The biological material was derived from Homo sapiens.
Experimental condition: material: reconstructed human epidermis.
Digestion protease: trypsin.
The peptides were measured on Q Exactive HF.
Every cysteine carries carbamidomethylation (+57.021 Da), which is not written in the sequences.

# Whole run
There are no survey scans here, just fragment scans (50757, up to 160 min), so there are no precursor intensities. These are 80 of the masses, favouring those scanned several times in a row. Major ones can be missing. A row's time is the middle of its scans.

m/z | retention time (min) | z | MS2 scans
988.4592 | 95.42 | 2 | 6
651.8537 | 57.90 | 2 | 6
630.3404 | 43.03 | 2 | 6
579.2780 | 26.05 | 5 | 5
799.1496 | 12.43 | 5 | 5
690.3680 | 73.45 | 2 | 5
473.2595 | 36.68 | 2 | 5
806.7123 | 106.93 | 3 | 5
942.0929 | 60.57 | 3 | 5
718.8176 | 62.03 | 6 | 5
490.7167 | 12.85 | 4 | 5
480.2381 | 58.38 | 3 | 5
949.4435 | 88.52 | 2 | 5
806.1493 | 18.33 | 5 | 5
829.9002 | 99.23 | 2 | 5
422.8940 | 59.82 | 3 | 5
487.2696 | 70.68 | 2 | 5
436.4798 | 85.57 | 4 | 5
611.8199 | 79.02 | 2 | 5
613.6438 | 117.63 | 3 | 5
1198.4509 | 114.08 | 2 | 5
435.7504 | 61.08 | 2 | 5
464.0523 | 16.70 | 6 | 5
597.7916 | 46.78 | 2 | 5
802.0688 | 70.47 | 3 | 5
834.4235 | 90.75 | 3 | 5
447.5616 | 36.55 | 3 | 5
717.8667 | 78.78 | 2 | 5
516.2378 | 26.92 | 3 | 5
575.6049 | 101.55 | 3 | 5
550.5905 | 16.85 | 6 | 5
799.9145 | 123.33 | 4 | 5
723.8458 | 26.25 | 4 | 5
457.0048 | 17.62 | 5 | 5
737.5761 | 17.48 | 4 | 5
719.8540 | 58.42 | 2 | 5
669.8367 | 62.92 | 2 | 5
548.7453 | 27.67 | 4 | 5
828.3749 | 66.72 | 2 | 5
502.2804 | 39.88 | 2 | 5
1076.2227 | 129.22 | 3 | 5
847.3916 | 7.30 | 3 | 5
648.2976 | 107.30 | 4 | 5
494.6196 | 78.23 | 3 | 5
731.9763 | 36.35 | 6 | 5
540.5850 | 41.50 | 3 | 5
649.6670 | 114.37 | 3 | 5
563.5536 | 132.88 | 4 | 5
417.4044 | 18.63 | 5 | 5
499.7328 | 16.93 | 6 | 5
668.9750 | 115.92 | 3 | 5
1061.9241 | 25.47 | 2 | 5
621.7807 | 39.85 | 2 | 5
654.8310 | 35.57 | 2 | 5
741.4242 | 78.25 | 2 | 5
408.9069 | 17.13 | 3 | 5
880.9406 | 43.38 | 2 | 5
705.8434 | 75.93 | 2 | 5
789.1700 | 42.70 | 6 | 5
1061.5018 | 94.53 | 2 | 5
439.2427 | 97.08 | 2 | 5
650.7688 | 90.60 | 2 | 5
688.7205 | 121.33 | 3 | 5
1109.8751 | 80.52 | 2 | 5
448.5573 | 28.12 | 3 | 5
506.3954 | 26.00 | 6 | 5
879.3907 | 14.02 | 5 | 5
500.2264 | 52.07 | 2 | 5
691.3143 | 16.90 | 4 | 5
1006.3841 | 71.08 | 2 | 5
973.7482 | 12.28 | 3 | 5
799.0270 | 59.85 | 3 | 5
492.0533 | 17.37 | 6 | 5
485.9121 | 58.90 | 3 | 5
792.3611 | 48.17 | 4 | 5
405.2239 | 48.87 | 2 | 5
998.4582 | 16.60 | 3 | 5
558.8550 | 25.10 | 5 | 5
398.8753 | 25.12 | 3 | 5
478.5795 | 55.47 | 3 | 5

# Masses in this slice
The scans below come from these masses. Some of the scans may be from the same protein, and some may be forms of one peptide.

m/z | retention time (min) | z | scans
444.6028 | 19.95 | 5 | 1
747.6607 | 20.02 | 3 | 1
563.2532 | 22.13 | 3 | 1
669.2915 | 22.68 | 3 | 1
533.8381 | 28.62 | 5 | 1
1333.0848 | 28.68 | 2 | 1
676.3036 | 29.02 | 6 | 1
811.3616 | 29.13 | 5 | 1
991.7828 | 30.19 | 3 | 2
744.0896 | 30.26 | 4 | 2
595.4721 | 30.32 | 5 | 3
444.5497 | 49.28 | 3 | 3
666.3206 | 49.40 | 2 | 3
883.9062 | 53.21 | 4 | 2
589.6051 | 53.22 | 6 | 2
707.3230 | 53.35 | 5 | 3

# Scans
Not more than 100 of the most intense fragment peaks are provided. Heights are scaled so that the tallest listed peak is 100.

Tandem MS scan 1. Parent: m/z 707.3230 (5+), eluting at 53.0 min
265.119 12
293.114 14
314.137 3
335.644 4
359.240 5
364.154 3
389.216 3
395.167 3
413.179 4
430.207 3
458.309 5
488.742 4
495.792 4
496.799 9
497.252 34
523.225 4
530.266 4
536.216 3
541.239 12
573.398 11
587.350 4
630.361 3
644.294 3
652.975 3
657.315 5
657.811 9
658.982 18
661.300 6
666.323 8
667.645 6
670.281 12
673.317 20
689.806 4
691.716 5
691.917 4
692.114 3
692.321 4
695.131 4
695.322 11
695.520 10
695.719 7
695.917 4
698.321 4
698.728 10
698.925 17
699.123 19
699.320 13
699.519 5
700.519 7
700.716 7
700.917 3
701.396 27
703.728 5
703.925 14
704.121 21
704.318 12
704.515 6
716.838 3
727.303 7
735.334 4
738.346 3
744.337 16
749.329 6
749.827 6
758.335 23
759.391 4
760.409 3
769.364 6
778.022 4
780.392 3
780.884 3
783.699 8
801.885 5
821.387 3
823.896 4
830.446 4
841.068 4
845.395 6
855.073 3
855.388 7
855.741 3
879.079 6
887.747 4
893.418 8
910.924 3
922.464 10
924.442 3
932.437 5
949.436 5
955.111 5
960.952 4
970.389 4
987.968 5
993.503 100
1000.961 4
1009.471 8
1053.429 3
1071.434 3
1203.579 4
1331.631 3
Proposed sequence: HSTSQEGQDTIHGHPGSSSGGR[Deamidated]QGSHYEQLVDR - high
From: Filaggrin (FLG, P20930)
Annotated peaks:
  389.216 y3
  630.361 y5
  922.464 y7
  530.266 y8^2+
  1203.579 y10
  1331.631 y11
  666.323 y11^2+
  801.885 y14^2+
  845.395 y15^2+
  932.437 y17^2+
  960.952 y18^2+
  1009.471 y19^2+
  673.317 y19^3+
  783.699 y22^3+
  821.387 y23^3+
  855.073 y24^3+
  893.418 y25^3+
  955.111 y27^3+
  413.179 b4
  541.239 b5
  670.281 b6
  335.644 b6^2+
  727.303 b7
  364.154 b7^2+
  970.389 b9
  1071.434 b10
  536.216 b10^2+
  661.300 b12^2+
  689.806 b13^2+
  758.335 b14^2+
  657.315 y11-H2O^2+
  657.811 y11-NH3^2+
  1000.961 y19-NH3^2+
  395.167 b4-H2O
  523.225 b5-H2O
  1053.429 b10-H2O
  749.329 b14-H2O^2+
  749.827 b14-NH3^2+
  703.728 p-H2O^5+
  703.925 p-NH3^5+
  430.207 R[Deamidated]QGS internal
  704.121 p-NH3^5+ isotope
  704.318 p-NH3^5+ 2nd isotope
  704.515 p-NH3^5+ 3rd isotope

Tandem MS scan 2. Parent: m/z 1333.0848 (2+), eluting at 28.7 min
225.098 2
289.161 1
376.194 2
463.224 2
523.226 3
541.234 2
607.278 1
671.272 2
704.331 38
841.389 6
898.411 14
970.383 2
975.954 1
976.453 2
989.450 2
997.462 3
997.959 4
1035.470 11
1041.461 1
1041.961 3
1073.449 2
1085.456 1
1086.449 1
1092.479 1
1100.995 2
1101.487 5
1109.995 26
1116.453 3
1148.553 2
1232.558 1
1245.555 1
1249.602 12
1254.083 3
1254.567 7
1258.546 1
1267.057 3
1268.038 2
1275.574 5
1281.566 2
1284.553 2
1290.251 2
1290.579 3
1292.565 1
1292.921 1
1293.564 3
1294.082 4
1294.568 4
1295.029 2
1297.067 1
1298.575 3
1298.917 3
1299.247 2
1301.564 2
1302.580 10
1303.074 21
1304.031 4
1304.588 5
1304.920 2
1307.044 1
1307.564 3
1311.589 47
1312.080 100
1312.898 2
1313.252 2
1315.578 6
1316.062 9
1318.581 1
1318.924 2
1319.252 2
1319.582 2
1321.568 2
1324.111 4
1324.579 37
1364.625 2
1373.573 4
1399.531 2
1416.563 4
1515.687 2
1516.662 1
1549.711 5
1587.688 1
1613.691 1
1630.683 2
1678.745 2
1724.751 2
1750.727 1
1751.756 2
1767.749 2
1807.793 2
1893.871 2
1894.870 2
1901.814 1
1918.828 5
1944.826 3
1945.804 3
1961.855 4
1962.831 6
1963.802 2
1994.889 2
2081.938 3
Proposed sequence: DSSR[Deamidated]HSTSQEGQDTIHGHPGSSSGGR - high
From: Filaggrin (FLG, P20930)
Annotated peaks:
  289.161 y3
  376.194 y4
  463.224 y5
  607.278 y7
  704.331 y8
  841.389 y9
  898.411 y10
  1035.470 y11
  1148.553 y12
  1249.602 y13
  1364.625 y14
  1549.711 y16
  1678.745 y17
  1994.889 y20
  997.959 y20^2+
  2081.938 y21
  1041.461 y21^2+
  1109.995 y22^2+
  1275.574 y25^2+
  671.272 b6
  1116.453 b10
  1416.563 b13
  1630.683 b15
  1767.749 b16
  1100.995 y22-H2O^2+
  1101.487 y22-NH3^2+
  1267.057 y25-NH3^2+
  970.383 b9-NH3
  1399.531 b13-NH3
  1750.727 b16-NH3
  1324.579 p-NH3^2+
  1041.961 y21^2+ isotope

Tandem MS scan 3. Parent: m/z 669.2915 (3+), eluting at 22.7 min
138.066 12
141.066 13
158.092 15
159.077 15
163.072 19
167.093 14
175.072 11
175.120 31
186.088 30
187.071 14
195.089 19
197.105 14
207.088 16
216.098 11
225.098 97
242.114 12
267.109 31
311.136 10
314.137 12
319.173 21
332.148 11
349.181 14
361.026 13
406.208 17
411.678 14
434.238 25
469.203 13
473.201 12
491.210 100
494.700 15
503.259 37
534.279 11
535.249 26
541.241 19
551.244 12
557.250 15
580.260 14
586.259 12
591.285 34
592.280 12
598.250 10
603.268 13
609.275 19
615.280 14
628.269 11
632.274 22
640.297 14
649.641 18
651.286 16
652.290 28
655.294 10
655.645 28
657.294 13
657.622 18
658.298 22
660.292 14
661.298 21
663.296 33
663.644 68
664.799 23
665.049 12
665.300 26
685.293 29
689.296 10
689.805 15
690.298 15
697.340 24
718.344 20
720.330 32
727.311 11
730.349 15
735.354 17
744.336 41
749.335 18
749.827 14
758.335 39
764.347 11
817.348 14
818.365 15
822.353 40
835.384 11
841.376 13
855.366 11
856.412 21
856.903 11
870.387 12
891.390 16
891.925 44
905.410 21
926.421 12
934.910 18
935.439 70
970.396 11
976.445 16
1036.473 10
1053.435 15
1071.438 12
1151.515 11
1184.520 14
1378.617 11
Relative to scan 1, this peptide measures about 1526.73 Da lighter. Shared peaks include that scan's b5, b7, b9, b10, b12^2+, b13^2+ and b14^2+.
Proposed sequence: HSTSQEGQDTIHGHPGSSSG - very high
From: Filaggrin (FLG, P20930)
Annotated peaks:
  163.072 y2
  491.210 y6
  628.269 y7
  685.293 y8
  822.353 y9
  411.678 y9^2+
  935.439 y10
  1036.473 y11
  1151.515 y12
  640.297 y13^2+
  891.390 y18^2+
  934.910 y19^2+
  225.098 b2
  541.241 b5
  727.311 b7
  855.366 b8
  970.396 b9
  1071.438 b10
  1184.520 b11
  661.298 b12^2+
  1378.617 b13
  689.805 b13^2+
  758.335 b14^2+
  835.384 b16^2+
  473.201 y6-H2O
  660.292 y14-NH3^2+
  207.088 b2-H2O
  1053.435 b10-H2O
  652.290 b12-H2O^2+
  749.335 b14-H2O^2+
  749.827 b14-NH3^2+
  870.387 b17-NH3^2+
  197.105 a2
  663.296 p-H2O^3+
  242.114 PGS internal
  332.148 HGH internal

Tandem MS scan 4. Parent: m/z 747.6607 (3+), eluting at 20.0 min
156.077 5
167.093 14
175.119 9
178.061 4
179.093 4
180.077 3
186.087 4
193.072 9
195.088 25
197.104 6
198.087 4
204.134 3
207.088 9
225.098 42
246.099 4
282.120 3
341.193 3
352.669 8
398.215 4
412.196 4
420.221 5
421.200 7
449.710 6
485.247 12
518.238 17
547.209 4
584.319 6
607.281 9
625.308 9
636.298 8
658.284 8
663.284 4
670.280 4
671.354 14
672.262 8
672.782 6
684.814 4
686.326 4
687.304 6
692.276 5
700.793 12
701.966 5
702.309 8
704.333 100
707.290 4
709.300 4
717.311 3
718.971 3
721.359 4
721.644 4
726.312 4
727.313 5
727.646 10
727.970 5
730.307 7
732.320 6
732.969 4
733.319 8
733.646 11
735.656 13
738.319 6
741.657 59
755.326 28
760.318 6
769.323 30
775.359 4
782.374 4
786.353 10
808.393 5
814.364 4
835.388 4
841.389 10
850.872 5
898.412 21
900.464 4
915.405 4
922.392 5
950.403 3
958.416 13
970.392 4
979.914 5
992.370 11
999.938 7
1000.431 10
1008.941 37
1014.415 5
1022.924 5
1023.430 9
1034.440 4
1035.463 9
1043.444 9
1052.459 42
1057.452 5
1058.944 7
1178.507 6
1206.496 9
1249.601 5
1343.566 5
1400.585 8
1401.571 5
Against scan 3, this peptide measures about 235.11 Da heavier. Shared peaks include scan 3's b2. Shifted by that mass, divided by the ion's charge: scan 3's y18^2+ to 1008.941 (y20^2+ here), y19^2+ to 1052.459 (y21^2+ here).
Proposed sequence: HSTSQEGQDTIHGHPGSSSGGR + a sodium ion in place of a proton (+21.982 Da) (site open) - high
From: Filaggrin (FLG, P20930)
Annotated peaks:
  175.119 y1
  607.281 y7
  704.333 y8
  352.669 y8^2+
  841.389 y9
  421.200 y9^2+
  898.412 y10
  449.710 y10^2+
  1035.463 y11
  518.238 y11^2+
  1249.601 y13
  625.308 y13^2+
  786.353 y16^2+
  850.872 y17^2+
  958.416 y19^2+
  1008.941 y20^2+
  1052.459 y21^2+
  225.098 b2
  670.280 b6
  992.370 b9
  547.209 b10^2+
  1206.496 b11
  1343.566 b12
  1400.585 b13
  700.793 b13^2+
  769.323 b14^2+
  686.326 y8-H2O
  687.304 y8-NH3
  412.196 y9-H2O^2+
  999.938 y20-H2O^2+
  1000.431 y20-NH3^2+
  1043.444 y21-H2O^2+
  207.088 b2-H2O
  198.087 b4-H2O^2+
  663.284 b12-H2O^2+
  692.276 b13-NH3^2+
  760.318 b14-H2O^2+
  197.104 a2
  1178.507 a11
  741.657 p-H2O^3+
  167.093 HG-CO internal
  186.087 GQ internal
  195.088 HG internal

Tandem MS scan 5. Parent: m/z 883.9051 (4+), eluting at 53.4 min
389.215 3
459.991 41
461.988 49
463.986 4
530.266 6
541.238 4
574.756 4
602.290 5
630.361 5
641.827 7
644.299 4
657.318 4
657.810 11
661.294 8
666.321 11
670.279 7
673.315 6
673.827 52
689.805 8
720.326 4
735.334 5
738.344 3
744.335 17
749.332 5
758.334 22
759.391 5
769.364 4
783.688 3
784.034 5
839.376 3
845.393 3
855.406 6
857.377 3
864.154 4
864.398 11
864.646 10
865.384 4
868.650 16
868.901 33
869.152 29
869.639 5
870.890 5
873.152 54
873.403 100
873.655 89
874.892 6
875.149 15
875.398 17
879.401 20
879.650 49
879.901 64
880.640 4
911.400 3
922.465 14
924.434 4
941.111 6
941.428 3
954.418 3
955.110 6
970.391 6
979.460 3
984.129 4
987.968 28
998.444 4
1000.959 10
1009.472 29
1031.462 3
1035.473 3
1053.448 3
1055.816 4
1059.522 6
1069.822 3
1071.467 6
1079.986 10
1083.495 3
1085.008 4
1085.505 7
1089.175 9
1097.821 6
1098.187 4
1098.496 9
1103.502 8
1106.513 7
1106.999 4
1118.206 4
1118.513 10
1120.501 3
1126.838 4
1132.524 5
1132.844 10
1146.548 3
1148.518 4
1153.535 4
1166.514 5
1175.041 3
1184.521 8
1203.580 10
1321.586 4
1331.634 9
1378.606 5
Same neutral mass as scan 1, at another charge and at about the same time. Shared peaks include scan 1's y10, y11, y11^2+, y15^2+, y19^2+, y19^3+, y22^3+ and y27^3+.
Proposed sequence: HSTSQEGQDTIHGHPGSSSGGR[Deamidated]QGSHYEQLVDR - high
From: Filaggrin (FLG, P20930)
Annotated peaks:
  389.215 y3
  630.361 y5
  922.465 y7
  1059.522 y8
  530.266 y8^2+
  1146.548 y9
  1203.580 y10
  602.290 y10^2+
  1331.634 y11
  666.321 y11^2+
  845.393 y15^2+
  1009.472 y19^2+
  673.315 y19^3+
  1106.513 y21^2+
  1175.041 y22^2+
  783.688 y22^3+
  955.110 y27^3+
  1069.822 y30^3+
  1103.502 y31^3+
  1132.524 y32^3+
  541.238 b5
  670.279 b6
  970.391 b9
  1184.521 b11
  1321.586 b12
  661.294 b12^2+
  1378.606 b13
  689.805 b13^2+
  758.334 b14^2+
  657.318 y11-H2O^2+
  657.810 y11-NH3^2+
  1000.959 y19-NH3^2+
  1166.514 b11-H2O
  749.332 b14-H2O^2+
  879.401 p-H2O^4+
  879.650 p-NH3^4+
  879.901 p-NH3^4+ isotope

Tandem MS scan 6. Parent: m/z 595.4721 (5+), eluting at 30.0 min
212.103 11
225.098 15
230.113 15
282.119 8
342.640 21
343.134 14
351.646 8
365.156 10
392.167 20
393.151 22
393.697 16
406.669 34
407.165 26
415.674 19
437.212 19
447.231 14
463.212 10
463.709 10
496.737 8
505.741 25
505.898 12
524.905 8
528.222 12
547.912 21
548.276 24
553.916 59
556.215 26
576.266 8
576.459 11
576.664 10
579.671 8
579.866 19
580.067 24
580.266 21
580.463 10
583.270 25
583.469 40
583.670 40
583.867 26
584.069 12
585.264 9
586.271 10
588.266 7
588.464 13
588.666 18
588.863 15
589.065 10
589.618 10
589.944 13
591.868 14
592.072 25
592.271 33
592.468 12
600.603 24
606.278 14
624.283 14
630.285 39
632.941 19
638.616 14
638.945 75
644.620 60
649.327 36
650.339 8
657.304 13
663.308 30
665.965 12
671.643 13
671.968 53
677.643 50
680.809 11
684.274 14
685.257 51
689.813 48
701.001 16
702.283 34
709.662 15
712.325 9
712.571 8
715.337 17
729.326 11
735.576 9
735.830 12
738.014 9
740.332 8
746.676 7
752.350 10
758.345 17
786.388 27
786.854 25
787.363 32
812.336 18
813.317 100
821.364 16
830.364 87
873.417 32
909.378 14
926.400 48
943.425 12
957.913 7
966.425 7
Proposed sequence: QGSHYEQLVDR[Deamidated]SGHSGSHHSHTTSQGR - high
From: Filaggrin (FLG, P20930)
Annotated peaks:
  447.231 y4
  548.276 y5
  649.327 y6
  786.388 y7
  393.697 y7^2+
  873.417 y8
  437.212 y8^2+
  505.741 y9^2+
  689.813 y13^2+
  758.345 y14^2+
  505.898 y14^3+
  786.854 y15^2+
  524.905 y15^3+
  830.364 y16^2+
  553.916 y16^3+
  606.278 y17^3+
  966.425 y18^2+
  644.620 y18^3+
  677.643 y19^3+
  715.337 y20^3+
  702.283 b6
  351.646 b6^2+
  415.674 b7^2+
  943.425 b8
  496.737 y9-H2O^2+
  680.809 y13-H2O^2+
  821.364 y16-H2O^2+
  957.913 y18-NH3^2+
  392.167 b4-H2O
  393.151 b4-NH3
  556.215 b5-NH3
  684.274 b6-H2O
  685.257 b6-NH3
  342.640 b6-H2O^2+
  343.134 b6-NH3^2+
  812.336 b7-H2O
  813.317 b7-NH3
  406.669 b7-H2O^2+
  407.165 b7-NH3^2+
  926.400 b8-NH3
  463.212 b8-H2O^2+
  591.868 p-H2O^5+
  592.072 p-NH3^5+
  225.098 SH internal
  282.119 GSH internal
  463.709 b8-H2O^2+ isotope
  592.271 p-NH3^5+ isotope
  592.468 p-NH3^5+ 2nd isotope
  787.363 y15^2+ isotope

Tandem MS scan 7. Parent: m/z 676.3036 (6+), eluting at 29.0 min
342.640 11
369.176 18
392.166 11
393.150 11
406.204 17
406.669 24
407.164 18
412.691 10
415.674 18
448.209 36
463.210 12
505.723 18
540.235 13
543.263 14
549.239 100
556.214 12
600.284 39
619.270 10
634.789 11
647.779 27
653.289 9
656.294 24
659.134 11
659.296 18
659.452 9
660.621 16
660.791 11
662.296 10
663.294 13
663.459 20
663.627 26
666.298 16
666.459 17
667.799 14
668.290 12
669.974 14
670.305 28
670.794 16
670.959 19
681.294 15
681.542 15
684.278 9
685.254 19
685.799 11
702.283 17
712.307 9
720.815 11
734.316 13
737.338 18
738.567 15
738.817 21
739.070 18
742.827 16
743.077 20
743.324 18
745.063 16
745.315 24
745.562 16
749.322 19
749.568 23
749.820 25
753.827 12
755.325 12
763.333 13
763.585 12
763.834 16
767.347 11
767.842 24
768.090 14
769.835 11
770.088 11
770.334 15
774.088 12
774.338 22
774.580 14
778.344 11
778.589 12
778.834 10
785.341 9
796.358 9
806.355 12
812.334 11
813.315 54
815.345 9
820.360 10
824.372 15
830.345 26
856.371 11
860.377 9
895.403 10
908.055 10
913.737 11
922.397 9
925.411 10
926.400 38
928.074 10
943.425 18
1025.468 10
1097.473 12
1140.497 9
Proposed sequence: QGSHYEQLVDRSGHSGSHHSHTTSQ[Deamidated]GRSDASHGHSGSR as its M+1 isotope - moderate; QGSHYEQLVDRSGHSGSHHSHTTSQGRSDASHGHSGSR as its M+2 isotope - very low
A deamidated peptide is hard to tell from a heavier isotope of the unmodified one.
From: Filaggrin (FLG, P20930)
Annotated peaks (first sequence):
  406.204 y4
  543.263 y5
  600.284 y6
  737.338 y7
  369.176 y7^2+
  824.372 y8
  412.691 y8^2+
  895.403 y9
  448.209 y9^2+
  505.723 y10^2+
  1097.473 y11
  549.239 y11^2+
  763.834 y15^2+
  702.283 b6
  830.345 b7
  415.674 b7^2+
  943.425 b8
  540.235 y11-H2O^2+
  755.325 y15-NH3^2+
  856.371 y17-NH3^2+
  392.166 b4-H2O
  393.150 b4-NH3
  556.214 b5-NH3
  684.278 b6-H2O
  685.254 b6-NH3
  342.640 b6-H2O^2+
  812.334 b7-H2O
  813.315 b7-NH3
  406.669 b7-H2O^2+
  407.164 b7-NH3^2+
  925.411 b8-H2O
  926.400 b8-NH3
  463.210 b8-H2O^2+
  1025.468 b9-NH3
  1140.497 b10-NH3

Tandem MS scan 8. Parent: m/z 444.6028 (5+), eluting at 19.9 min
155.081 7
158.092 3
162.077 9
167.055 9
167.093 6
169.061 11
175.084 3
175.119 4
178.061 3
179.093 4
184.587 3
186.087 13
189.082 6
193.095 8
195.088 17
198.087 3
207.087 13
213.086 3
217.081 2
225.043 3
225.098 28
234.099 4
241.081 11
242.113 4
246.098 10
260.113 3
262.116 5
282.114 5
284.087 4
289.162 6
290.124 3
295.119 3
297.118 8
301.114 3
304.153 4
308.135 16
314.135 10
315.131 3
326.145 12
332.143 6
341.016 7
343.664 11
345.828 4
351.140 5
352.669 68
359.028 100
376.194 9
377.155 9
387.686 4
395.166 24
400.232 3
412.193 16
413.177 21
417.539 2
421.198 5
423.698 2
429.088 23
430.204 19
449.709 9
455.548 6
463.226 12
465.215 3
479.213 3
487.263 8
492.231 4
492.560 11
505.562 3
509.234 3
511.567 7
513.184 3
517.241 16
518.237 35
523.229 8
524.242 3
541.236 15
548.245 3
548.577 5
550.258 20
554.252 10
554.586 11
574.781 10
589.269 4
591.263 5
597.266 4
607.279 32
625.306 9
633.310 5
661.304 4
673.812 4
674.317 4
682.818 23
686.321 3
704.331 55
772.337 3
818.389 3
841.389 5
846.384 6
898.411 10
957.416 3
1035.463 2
Compared with scan 4, this peptide measures about 21.98 Da lighter. The peaks in common include that scan's y8^2+, y9, y9^2+, y10, y10^2+, y11, y11^2+ and y13^2+.
Proposed sequence: HSTSQEGQDTIHGHPGSSSGGR - very high
From: Filaggrin (FLG, P20930)
Annotated peaks:
  175.119 y1
  289.162 y3
  376.194 y4
  463.226 y5
  550.258 y6
  607.279 y7
  704.331 y8
  352.669 y8^2+
  841.389 y9
  421.198 y9^2+
  898.411 y10
  449.709 y10^2+
  1035.463 y11
  518.237 y11^2+
  345.828 y11^3+
  574.781 y12^2+
  625.306 y13^2+
  682.818 y14^2+
  455.548 y14^3+
  517.241 y16^3+
  225.098 b2
  326.145 b3
  413.177 b4
  541.236 b5
  158.092 y1-NH3
  589.269 y7-H2O
  686.321 y8-H2O
  343.664 y8-H2O^2+
  412.193 y9-H2O^2+
  509.234 y11-H2O^2+
  673.812 y14-H2O^2+
  207.087 b2-H2O
  308.135 b3-H2O
  395.166 b4-H2O
  198.087 b4-H2O^2+
  523.229 b5-H2O
  262.116 b5-H2O^2+
  155.081 PG internal
  167.093 HG-CO internal
  186.087 GQ internal
  195.088 HG internal
  217.081 DT internal
  242.113 PGS internal
  297.118 QEG-H2O internal
  301.114 GQD internal
  315.131 QEG internal
  674.317 y14-H2O^2+ isotope

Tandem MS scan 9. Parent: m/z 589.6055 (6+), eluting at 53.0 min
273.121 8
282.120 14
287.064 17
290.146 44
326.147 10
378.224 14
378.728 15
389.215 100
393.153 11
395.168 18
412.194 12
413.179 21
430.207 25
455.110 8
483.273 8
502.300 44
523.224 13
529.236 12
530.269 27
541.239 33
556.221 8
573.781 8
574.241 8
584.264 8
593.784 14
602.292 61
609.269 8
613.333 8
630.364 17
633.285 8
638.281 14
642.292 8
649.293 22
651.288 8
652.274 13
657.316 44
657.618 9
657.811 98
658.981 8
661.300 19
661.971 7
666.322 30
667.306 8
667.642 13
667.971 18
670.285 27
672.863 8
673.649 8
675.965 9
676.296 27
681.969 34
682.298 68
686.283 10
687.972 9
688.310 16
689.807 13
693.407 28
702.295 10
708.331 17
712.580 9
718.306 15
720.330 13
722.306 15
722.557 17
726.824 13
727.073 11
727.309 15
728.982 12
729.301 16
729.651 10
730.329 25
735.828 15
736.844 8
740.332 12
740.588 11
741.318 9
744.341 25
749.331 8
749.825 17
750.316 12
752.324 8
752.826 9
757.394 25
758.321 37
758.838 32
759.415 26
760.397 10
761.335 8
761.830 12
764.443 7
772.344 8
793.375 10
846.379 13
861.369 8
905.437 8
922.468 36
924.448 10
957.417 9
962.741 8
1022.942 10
Proposed sequence: HSTSQEGQDTIHGHPGSSSGGRQGSHYEQLVDR as its M+1 isotope - high
From: Filaggrin (FLG, P20930)
Annotated peaks:
  290.146 y2
  389.215 y3
  502.300 y4
  630.364 y5
  922.468 y7
  530.269 y8^2+
  573.781 y9^2+
  602.292 y10^2+
  666.322 y11^2+
  326.147 b3
  413.179 b4
  541.239 b5
  670.285 b6
  727.309 b7
  661.300 b12^2+
  689.807 b13^2+
  1022.942 b21^2+
  682.298 b21^3+
  273.121 y2-NH3
  613.333 y5-NH3
  905.437 y7-NH3
  593.784 y10-NH3^2+
  657.316 y11-H2O^2+
  657.811 y11-NH3^2+
  395.168 b4-H2O
  523.224 b5-H2O
  652.274 b6-H2O
  749.331 b14-H2O^2+
  749.825 b14-NH3^2+
  957.417 b19-NH3^2+
  282.120 GSH internal

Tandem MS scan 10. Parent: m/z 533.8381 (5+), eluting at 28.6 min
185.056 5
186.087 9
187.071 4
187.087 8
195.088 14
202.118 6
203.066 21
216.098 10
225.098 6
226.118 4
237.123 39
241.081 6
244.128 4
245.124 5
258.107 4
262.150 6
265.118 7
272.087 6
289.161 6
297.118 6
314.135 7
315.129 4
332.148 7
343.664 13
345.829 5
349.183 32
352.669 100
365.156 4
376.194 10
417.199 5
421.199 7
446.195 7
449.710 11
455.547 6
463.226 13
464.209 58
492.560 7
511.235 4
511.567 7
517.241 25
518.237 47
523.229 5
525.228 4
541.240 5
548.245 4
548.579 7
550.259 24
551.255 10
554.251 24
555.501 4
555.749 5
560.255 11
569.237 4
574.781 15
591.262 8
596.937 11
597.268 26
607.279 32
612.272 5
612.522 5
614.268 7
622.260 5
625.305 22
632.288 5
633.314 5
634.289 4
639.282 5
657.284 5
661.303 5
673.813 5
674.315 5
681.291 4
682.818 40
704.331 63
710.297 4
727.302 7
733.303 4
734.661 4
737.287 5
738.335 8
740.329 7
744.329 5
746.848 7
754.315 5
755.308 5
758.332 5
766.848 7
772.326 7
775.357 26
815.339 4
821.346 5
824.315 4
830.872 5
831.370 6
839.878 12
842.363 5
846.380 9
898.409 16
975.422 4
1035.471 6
Same neutral mass as scan 2, at another charge and at about the same time. Recurring here: that scan's y3, y4, y5, y7, y8, y10 and y11.
Proposed sequence: DSSR[Deamidated]HSTSQEGQDTIHGHPGSSSGGR - high
From: Filaggrin (FLG, P20930)
Annotated peaks:
  289.161 y3
  376.194 y4
  463.226 y5
  550.259 y6
  607.279 y7
  704.331 y8
  352.669 y8^2+
  421.199 y9^2+
  898.409 y10
  449.710 y10^2+
  1035.471 y11
  518.237 y11^2+
  345.829 y11^3+
  574.781 y12^2+
  625.305 y13^2+
  682.818 y14^2+
  455.547 y14^3+
  746.848 y15^2+
  775.357 y16^2+
  517.241 y16^3+
  839.878 y17^2+
  560.255 y17^3+
  740.329 y22^3+
  203.066 b2
  772.326 b7
  446.195 y5-NH3
  343.664 y8-H2O^2+
  673.813 y14-H2O^2+
  738.335 y15-NH3^2+
  766.848 y16-NH3^2+
  830.872 y17-H2O^2+
  831.370 y17-NH3^2+
  185.056 b2-H2O
  272.087 b3-H2O
  754.315 b7-H2O
  744.329 a7
  186.087 GQ internal
  187.071 EG internal
  195.088 HG internal
  216.098 SQ internal
  225.098 HS internal
  245.124 SR[Deamidated] internal
  258.107 QE internal
  297.118 QEG-H2O internal
  315.129 QEG internal
  332.148 HGH internal
  674.315 y14-H2O^2+ isotope

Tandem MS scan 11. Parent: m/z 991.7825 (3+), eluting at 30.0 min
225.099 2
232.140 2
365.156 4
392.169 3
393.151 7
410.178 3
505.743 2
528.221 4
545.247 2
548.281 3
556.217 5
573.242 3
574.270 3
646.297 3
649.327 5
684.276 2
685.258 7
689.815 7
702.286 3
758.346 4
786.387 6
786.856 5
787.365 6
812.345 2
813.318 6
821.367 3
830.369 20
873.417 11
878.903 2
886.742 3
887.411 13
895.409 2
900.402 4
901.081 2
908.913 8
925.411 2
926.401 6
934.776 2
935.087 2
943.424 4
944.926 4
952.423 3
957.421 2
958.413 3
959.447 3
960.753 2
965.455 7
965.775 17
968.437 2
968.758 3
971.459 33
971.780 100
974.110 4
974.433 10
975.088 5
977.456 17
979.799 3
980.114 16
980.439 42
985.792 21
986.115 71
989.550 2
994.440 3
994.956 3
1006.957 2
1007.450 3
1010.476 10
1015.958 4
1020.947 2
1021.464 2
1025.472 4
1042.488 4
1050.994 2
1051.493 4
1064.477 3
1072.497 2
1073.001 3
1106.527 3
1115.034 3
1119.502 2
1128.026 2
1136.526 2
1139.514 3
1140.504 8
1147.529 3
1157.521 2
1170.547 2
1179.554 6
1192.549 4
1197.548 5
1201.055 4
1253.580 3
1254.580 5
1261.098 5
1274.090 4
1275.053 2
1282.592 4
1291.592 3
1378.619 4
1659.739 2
Same neutral mass as scan 6, at another charge and at about the same time. The peaks in common include that scan's y6, y7, y8, y9^2+, y13^2+, y14^2+, y15^2+ and y16^2+.
Proposed sequence: QGSHYEQLVDR[Deamidated]SGHSGSHHSHTTSQGR - high
From: Filaggrin (FLG, P20930)
Annotated peaks:
  232.140 y2
  548.281 y5
  649.327 y6
  786.387 y7
  873.417 y8
  1010.476 y9
  505.743 y9^2+
  1147.529 y10
  574.270 y10^2+
  1291.592 y12
  646.297 y12^2+
  1378.619 y13
  689.815 y13^2+
  758.346 y14^2+
  786.856 y15^2+
  1659.739 y16
  830.369 y16^2+
  908.913 y17^2+
  1015.958 y19^2+
  1072.497 y20^2+
  1136.526 y21^2+
  1201.055 y22^2+
  1282.592 y23^2+
  901.081 y24^3+
  410.178 b4
  573.242 b5
  702.286 b6
  943.424 b8
  1042.488 b9
  1157.521 b10
  821.367 y16-H2O^2+
  900.402 y17-NH3^2+
  957.421 y18-H2O^2+
  1006.957 y19-H2O^2+
  1007.450 y19-NH3^2+
  1128.026 y21-NH3^2+
  1192.549 y22-NH3^2+
  392.169 b4-H2O
  393.151 b4-NH3
  556.217 b5-NH3
  684.276 b6-H2O
  685.258 b6-NH3
  813.318 b7-NH3
  925.411 b8-H2O
  926.401 b8-NH3
  1025.472 b9-NH3
  1139.514 b10-H2O
  1140.504 b10-NH3
  545.247 a5
  985.792 p-H2O^3+
  986.115 p-NH3^3+
  225.099 SH internal
  787.365 y15^2+ isotope
  1073.001 y20^2+ isotope

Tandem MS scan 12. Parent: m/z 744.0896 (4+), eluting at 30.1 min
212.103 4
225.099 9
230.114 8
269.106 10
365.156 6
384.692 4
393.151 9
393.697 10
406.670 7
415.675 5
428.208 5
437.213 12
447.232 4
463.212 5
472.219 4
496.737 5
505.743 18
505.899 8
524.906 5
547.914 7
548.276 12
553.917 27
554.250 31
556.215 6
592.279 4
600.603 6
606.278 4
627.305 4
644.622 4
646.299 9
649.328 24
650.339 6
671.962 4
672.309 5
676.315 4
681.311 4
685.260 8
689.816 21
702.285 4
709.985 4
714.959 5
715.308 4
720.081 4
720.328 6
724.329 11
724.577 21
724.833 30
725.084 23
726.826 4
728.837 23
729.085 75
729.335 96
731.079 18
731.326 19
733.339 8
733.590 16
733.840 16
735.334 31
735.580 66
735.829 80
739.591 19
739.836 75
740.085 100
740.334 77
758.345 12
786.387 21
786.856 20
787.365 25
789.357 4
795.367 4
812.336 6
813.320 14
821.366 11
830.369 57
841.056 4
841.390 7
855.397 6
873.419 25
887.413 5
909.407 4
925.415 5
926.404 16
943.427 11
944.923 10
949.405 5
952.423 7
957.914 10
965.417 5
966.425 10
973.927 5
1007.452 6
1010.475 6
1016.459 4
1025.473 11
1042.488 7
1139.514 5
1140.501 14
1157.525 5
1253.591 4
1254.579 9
Same neutral mass as scan 11, at another charge and at about the same time. The peaks in common include scan 11's y8, y9, y9^2+, y12^2+, y13^2+, y14^2+, y15^2+ and y16^2+.
Proposed sequence: QGSHYEQLVDR[Deamidated]SGHSGSHHSHTTSQGR - high
From: Filaggrin (FLG, P20930)
Annotated peaks:
  447.232 y4
  548.276 y5
  649.328 y6
  786.387 y7
  393.697 y7^2+
  873.419 y8
  437.213 y8^2+
  1010.475 y9
  505.743 y9^2+
  646.299 y12^2+
  689.816 y13^2+
  758.345 y14^2+
  505.899 y14^3+
  786.856 y15^2+
  524.906 y15^3+
  830.369 y16^2+
  553.917 y16^3+
  606.278 y17^3+
  966.425 y18^2+
  644.622 y18^3+
  855.397 y23^3+
  702.285 b6
  415.675 b7^2+
  943.427 b8
  472.219 b8^2+
  1042.488 b9
  1157.525 b10
  384.692 y7-H2O^2+
  428.208 y8-H2O^2+
  496.737 y9-H2O^2+
  821.366 y16-H2O^2+
  957.914 y18-NH3^2+
  1007.452 y19-NH3^2+
  393.151 b4-NH3
  556.215 b5-NH3
  685.260 b6-NH3
  812.336 b7-H2O
  813.320 b7-NH3
  406.670 b7-H2O^2+
  925.415 b8-H2O
  926.404 b8-NH3
  463.212 b8-H2O^2+
  1025.473 b9-NH3
  1139.514 b10-H2O
  1140.501 b10-NH3
  789.357 b14-H2O^2+
  973.927 b18-NH3^2+
  739.591 p-H2O^4+
  739.836 p-NH3^4+
  554.250 y16^3+ isotope
  740.085 p-NH3^4+ isotope
  740.334 p-NH3^4+ 2nd isotope

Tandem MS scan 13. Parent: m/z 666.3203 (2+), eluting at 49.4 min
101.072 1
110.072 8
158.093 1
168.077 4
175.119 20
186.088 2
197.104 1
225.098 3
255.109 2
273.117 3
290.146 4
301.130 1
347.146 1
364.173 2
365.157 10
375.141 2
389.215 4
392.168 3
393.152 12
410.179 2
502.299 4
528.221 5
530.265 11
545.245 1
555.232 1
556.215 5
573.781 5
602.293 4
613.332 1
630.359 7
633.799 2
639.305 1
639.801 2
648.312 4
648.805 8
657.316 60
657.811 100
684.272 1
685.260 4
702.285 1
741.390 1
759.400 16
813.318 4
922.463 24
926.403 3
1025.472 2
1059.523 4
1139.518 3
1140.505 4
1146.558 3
Compared with scan 1, the neutral mass is about 2200.95 Da lighter. The peaks in common include scan 1's y3, y5, y7 and y8^2+.
Proposed sequence: QGSHYEQLVDR - very high
From: Filaggrin (FLG, P20930)
Annotated peaks:
  175.119 y1
  290.146 y2
  389.215 y3
  502.299 y4
  630.359 y5
  759.400 y6
  922.463 y7
  1059.523 y8
  530.265 y8^2+
  1146.558 y9
  573.781 y9^2+
  602.293 y10^2+
  186.088 b2
  273.117 b3
  410.179 b4
  702.285 b6
  613.332 y5-NH3
  741.390 y6-H2O
  168.077 b2-H2O
  255.109 b3-H2O
  392.168 b4-H2O
  393.152 b4-NH3
  555.232 b5-H2O
  556.215 b5-NH3
  684.272 b6-H2O
  685.260 b6-NH3
  813.318 b7-NH3
  926.403 b8-NH3
  1025.472 b9-NH3
  1139.518 b10-H2O
  1140.505 b10-NH3
  101.072 a1
  158.093 a2
  657.316 p-H2O^2+
  657.811 p-NH3^2+
  197.104 SH-CO internal
  225.098 SH internal
  301.130 HY internal
  110.072 immonium H

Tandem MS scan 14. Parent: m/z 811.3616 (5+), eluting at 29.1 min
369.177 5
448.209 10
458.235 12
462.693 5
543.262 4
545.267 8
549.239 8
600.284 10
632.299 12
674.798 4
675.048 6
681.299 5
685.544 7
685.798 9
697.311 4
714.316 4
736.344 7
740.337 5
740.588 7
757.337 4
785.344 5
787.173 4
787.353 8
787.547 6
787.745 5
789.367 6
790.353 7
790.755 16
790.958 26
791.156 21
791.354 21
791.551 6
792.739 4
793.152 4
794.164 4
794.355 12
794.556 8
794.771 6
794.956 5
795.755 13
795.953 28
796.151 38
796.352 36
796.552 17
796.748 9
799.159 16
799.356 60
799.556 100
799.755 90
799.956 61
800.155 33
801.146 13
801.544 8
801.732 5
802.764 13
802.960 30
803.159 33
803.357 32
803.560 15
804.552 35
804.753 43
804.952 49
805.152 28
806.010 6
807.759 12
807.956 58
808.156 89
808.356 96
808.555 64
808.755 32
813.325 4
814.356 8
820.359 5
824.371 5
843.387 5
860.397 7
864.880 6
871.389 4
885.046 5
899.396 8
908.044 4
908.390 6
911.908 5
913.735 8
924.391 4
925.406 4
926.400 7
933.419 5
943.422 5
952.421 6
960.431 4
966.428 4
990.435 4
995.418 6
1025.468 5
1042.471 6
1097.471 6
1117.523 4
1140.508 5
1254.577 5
Proposed sequence: QGSHYEQLVDRSGHSGSHHSHTTSQ[Deamidated]GRSDASHGHSGSR as its M+1 isotope - high
From: Filaggrin (FLG, P20930)
Annotated peaks:
  543.262 y5
  600.284 y6
  369.177 y7^2+
  824.371 y8
  448.209 y9^2+
  1097.471 y11
  549.239 y11^2+
  814.356 y16^2+
  864.880 y17^2+
  933.419 y18^2+
  697.311 y20^3+
  913.735 y27^3+
  1117.523 y32^3+
  943.422 b8
  813.325 b7-NH3
  925.406 b8-H2O
  926.400 b8-NH3
  1025.468 b9-NH3
  1140.508 b10-NH3
  789.367 b14-NH3^2+
  1254.577 b23-H2O^2+
  807.759 p-NH3^5+
  807.956 p-NH3^5+ isotope
  808.156 p-NH3^5+ 2nd isotope
  808.356 p-NH3^5+ 3rd isotope

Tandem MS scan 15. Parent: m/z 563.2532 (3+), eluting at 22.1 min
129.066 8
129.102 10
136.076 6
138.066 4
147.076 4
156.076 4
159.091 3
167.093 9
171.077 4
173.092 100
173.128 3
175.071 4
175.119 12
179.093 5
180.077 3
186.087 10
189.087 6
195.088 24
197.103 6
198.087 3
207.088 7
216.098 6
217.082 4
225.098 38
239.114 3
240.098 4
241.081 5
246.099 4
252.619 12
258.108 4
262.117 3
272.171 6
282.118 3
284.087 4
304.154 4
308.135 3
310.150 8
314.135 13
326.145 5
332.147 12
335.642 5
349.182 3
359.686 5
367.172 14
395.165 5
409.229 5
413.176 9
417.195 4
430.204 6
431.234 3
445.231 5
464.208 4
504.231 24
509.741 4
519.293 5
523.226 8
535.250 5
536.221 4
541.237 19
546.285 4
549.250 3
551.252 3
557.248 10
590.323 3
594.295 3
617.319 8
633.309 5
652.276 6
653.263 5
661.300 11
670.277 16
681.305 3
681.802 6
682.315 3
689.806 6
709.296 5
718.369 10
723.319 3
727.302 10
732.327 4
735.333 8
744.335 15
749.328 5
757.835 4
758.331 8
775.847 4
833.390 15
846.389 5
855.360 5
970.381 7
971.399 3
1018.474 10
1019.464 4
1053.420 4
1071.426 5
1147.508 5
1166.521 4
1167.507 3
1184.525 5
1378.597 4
Against scan 3, the neutral mass is about 318.11 Da lighter. Shared peaks include that scan's b8, b9, b10, b11, b12^2+, b13, b13^2+ and b14^2+. Shifted by that mass, divided by the ion's charge: scan 3's y6 to 173.092 (y2 here), y7 to 310.150 (y3 here), y8 to 367.172 (y4 here), y9 to 504.231 (y5 here), y9^2+ to 252.619 (y5^2+ here).
Proposed sequence: HSTSQEGQDTIHGHPG - very high
From: Filaggrin (FLG, P20930)
Annotated peaks:
  173.092 y2
  310.150 y3
  367.172 y4
  504.231 y5
  252.619 y5^2+
  617.319 y6
  718.369 y7
  359.686 y7^2+
  833.390 y8
  417.195 y8^2+
  1018.474 y10
  509.741 y10^2+
  1147.508 y11
  681.802 y13^2+
  732.327 y14^2+
  775.847 y15^2+
  225.098 b2
  326.145 b3
  413.176 b4
  541.237 b5
  670.277 b6
  335.642 b6^2+
  727.302 b7
  855.360 b8
  970.381 b9
  1071.426 b10
  536.221 b10^2+
  1184.525 b11
  661.300 b12^2+
  1378.597 b13
  689.806 b13^2+
  758.331 b14^2+
  723.319 y14-H2O^2+
  207.088 b2-H2O
  308.135 b3-H2O
  395.165 b4-H2O
  198.087 b4-H2O^2+
  523.226 b5-H2O
  262.117 b5-H2O^2+
  652.276 b6-H2O
  653.263 b6-NH3
  709.296 b7-H2O
  1053.420 b10-H2O
  1166.521 b11-H2O
  1167.507 b11-NH3
  749.328 b14-H2O^2+
  197.103 a2
  557.248 p-H2O^3+
  167.093 HG-CO internal
  171.077 ST-H2O internal
  186.087 GQ internal
  189.087 ST internal
  195.088 HG internal
  216.098 SQ internal
  217.082 DT internal
  240.098 QE-H2O internal
  258.108 QE internal
  332.147 HGH internal
  445.231 IHGH internal

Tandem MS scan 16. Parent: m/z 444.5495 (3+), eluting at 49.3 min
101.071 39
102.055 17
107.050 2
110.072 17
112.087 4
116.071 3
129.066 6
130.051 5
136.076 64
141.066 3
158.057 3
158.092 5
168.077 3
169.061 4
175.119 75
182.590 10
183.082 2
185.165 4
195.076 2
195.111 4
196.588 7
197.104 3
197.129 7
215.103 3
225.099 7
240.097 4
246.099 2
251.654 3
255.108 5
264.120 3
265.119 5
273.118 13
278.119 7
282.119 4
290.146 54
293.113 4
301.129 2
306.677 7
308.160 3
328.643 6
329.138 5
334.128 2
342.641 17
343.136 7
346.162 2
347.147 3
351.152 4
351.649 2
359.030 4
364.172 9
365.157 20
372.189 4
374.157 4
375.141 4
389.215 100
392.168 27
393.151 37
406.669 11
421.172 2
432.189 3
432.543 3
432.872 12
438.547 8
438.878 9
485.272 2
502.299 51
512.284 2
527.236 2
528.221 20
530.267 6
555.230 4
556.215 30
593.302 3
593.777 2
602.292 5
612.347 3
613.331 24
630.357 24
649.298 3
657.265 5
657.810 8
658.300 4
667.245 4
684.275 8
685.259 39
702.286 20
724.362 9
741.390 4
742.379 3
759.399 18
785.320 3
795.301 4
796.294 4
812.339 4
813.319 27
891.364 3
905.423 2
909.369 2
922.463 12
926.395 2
Same neutral mass as scan 13, in a different charge state and at about the same time. The peaks in common include that scan's y2, y3, y4, y5, y6, y7, y8^2+ and y10^2+.
Proposed sequence: QGSHYEQLVDR - very high
From: Filaggrin (FLG, P20930)
Annotated peaks:
  175.119 y1
  290.146 y2
  389.215 y3
  195.111 y3^2+
  502.299 y4
  251.654 y4^2+
  630.357 y5
  759.399 y6
  922.463 y7
  530.267 y8^2+
  602.292 y10^2+
  273.118 b3
  702.286 b6
  351.649 b6^2+
  372.189 y3-NH3
  485.272 y4-NH3
  612.347 y5-H2O
  613.331 y5-NH3
  306.677 y5-H2O^2+
  741.390 y6-H2O
  742.379 y6-NH3
  593.777 y10-NH3^2+
  168.077 b2-H2O
  169.061 b2-NH3
  255.108 b3-H2O
  392.168 b4-H2O
  393.151 b4-NH3
  196.588 b4-H2O^2+
  555.230 b5-H2O
  556.215 b5-NH3
  278.119 b5-H2O^2+
  684.275 b6-H2O
  685.259 b6-NH3
  342.641 b6-H2O^2+
  343.136 b6-NH3^2+
  812.339 b7-H2O
  813.319 b7-NH3
  406.669 b7-H2O^2+
  926.395 b8-NH3
  101.071 a1
  158.092 a2
  438.547 p-H2O^3+
  438.878 p-NH3^3+
  197.104 SH-CO internal
  215.103 VD internal
  225.099 SH internal
  265.119 YE-CO internal
  282.119 GSH internal
  293.113 YE internal
  301.129 HY internal
  421.172 YEQ internal
  102.055 immonium E
  110.072 immonium H
  112.087 immonium R-NH3
  136.076 immonium Y

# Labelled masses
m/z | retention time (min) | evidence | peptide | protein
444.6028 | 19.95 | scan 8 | HSTSQEGQDTIHGHPGSSSGGR | FLG
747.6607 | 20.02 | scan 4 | HSTSQEGQDTIHGHPGSSSGGR, carrying a sodium ion in place of a proton (+21.982 Da) at an undetermined site | FLG
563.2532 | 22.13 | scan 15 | HSTSQEGQDTIHGHPG | FLG
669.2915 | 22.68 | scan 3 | HSTSQEGQDTIHGHPGSSSG | FLG
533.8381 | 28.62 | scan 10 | DSSR[Deamidated]HSTSQEGQDTIHGHPGSSSGGR | FLG
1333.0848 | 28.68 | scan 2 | DSSR[Deamidated]HSTSQEGQDTIHGHPGSSSGGR | FLG
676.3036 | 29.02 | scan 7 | QGSHYEQLVDRSGHSGSHHSHTTSQ[Deamidated]GRSDASHGHSGSR as its M+1 isotope (uncertain) | FLG
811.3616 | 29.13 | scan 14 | QGSHYEQLVDRSGHSGSHHSHTTSQ[Deamidated]GRSDASHGHSGSR as its M+1 isotope | FLG
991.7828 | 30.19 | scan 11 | QGSHYEQLVDR[Deamidated]SGHSGSHHSHTTSQGR | FLG
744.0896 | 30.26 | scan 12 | QGSHYEQLVDR[Deamidated]SGHSGSHHSHTTSQGR | FLG
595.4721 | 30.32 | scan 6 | QGSHYEQLVDR[Deamidated]SGHSGSHHSHTTSQGR | FLG
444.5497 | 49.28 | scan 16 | QGSHYEQLVDR | FLG
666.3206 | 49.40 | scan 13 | QGSHYEQLVDR | FLG
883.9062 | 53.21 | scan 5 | HSTSQEGQDTIHGHPGSSSGGR[Deamidated]QGSHYEQLVDR | FLG
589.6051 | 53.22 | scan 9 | HSTSQEGQDTIHGHPGSSSGGRQGSHYEQLVDR as its M+1 isotope | FLG
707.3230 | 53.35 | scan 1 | HSTSQEGQDTIHGHPGSSSGGR[Deamidated]QGSHYEQLVDR | FLG

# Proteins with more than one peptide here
- Scans 1, 2, 3, 4, 5, 6, 7, 8, 9, 10, 11, 12, 13, 14, 15 and 16: 8 peptides of Filaggrin (FLG, P20930). These scans cover residues 2448-2511 of its 4061 residues.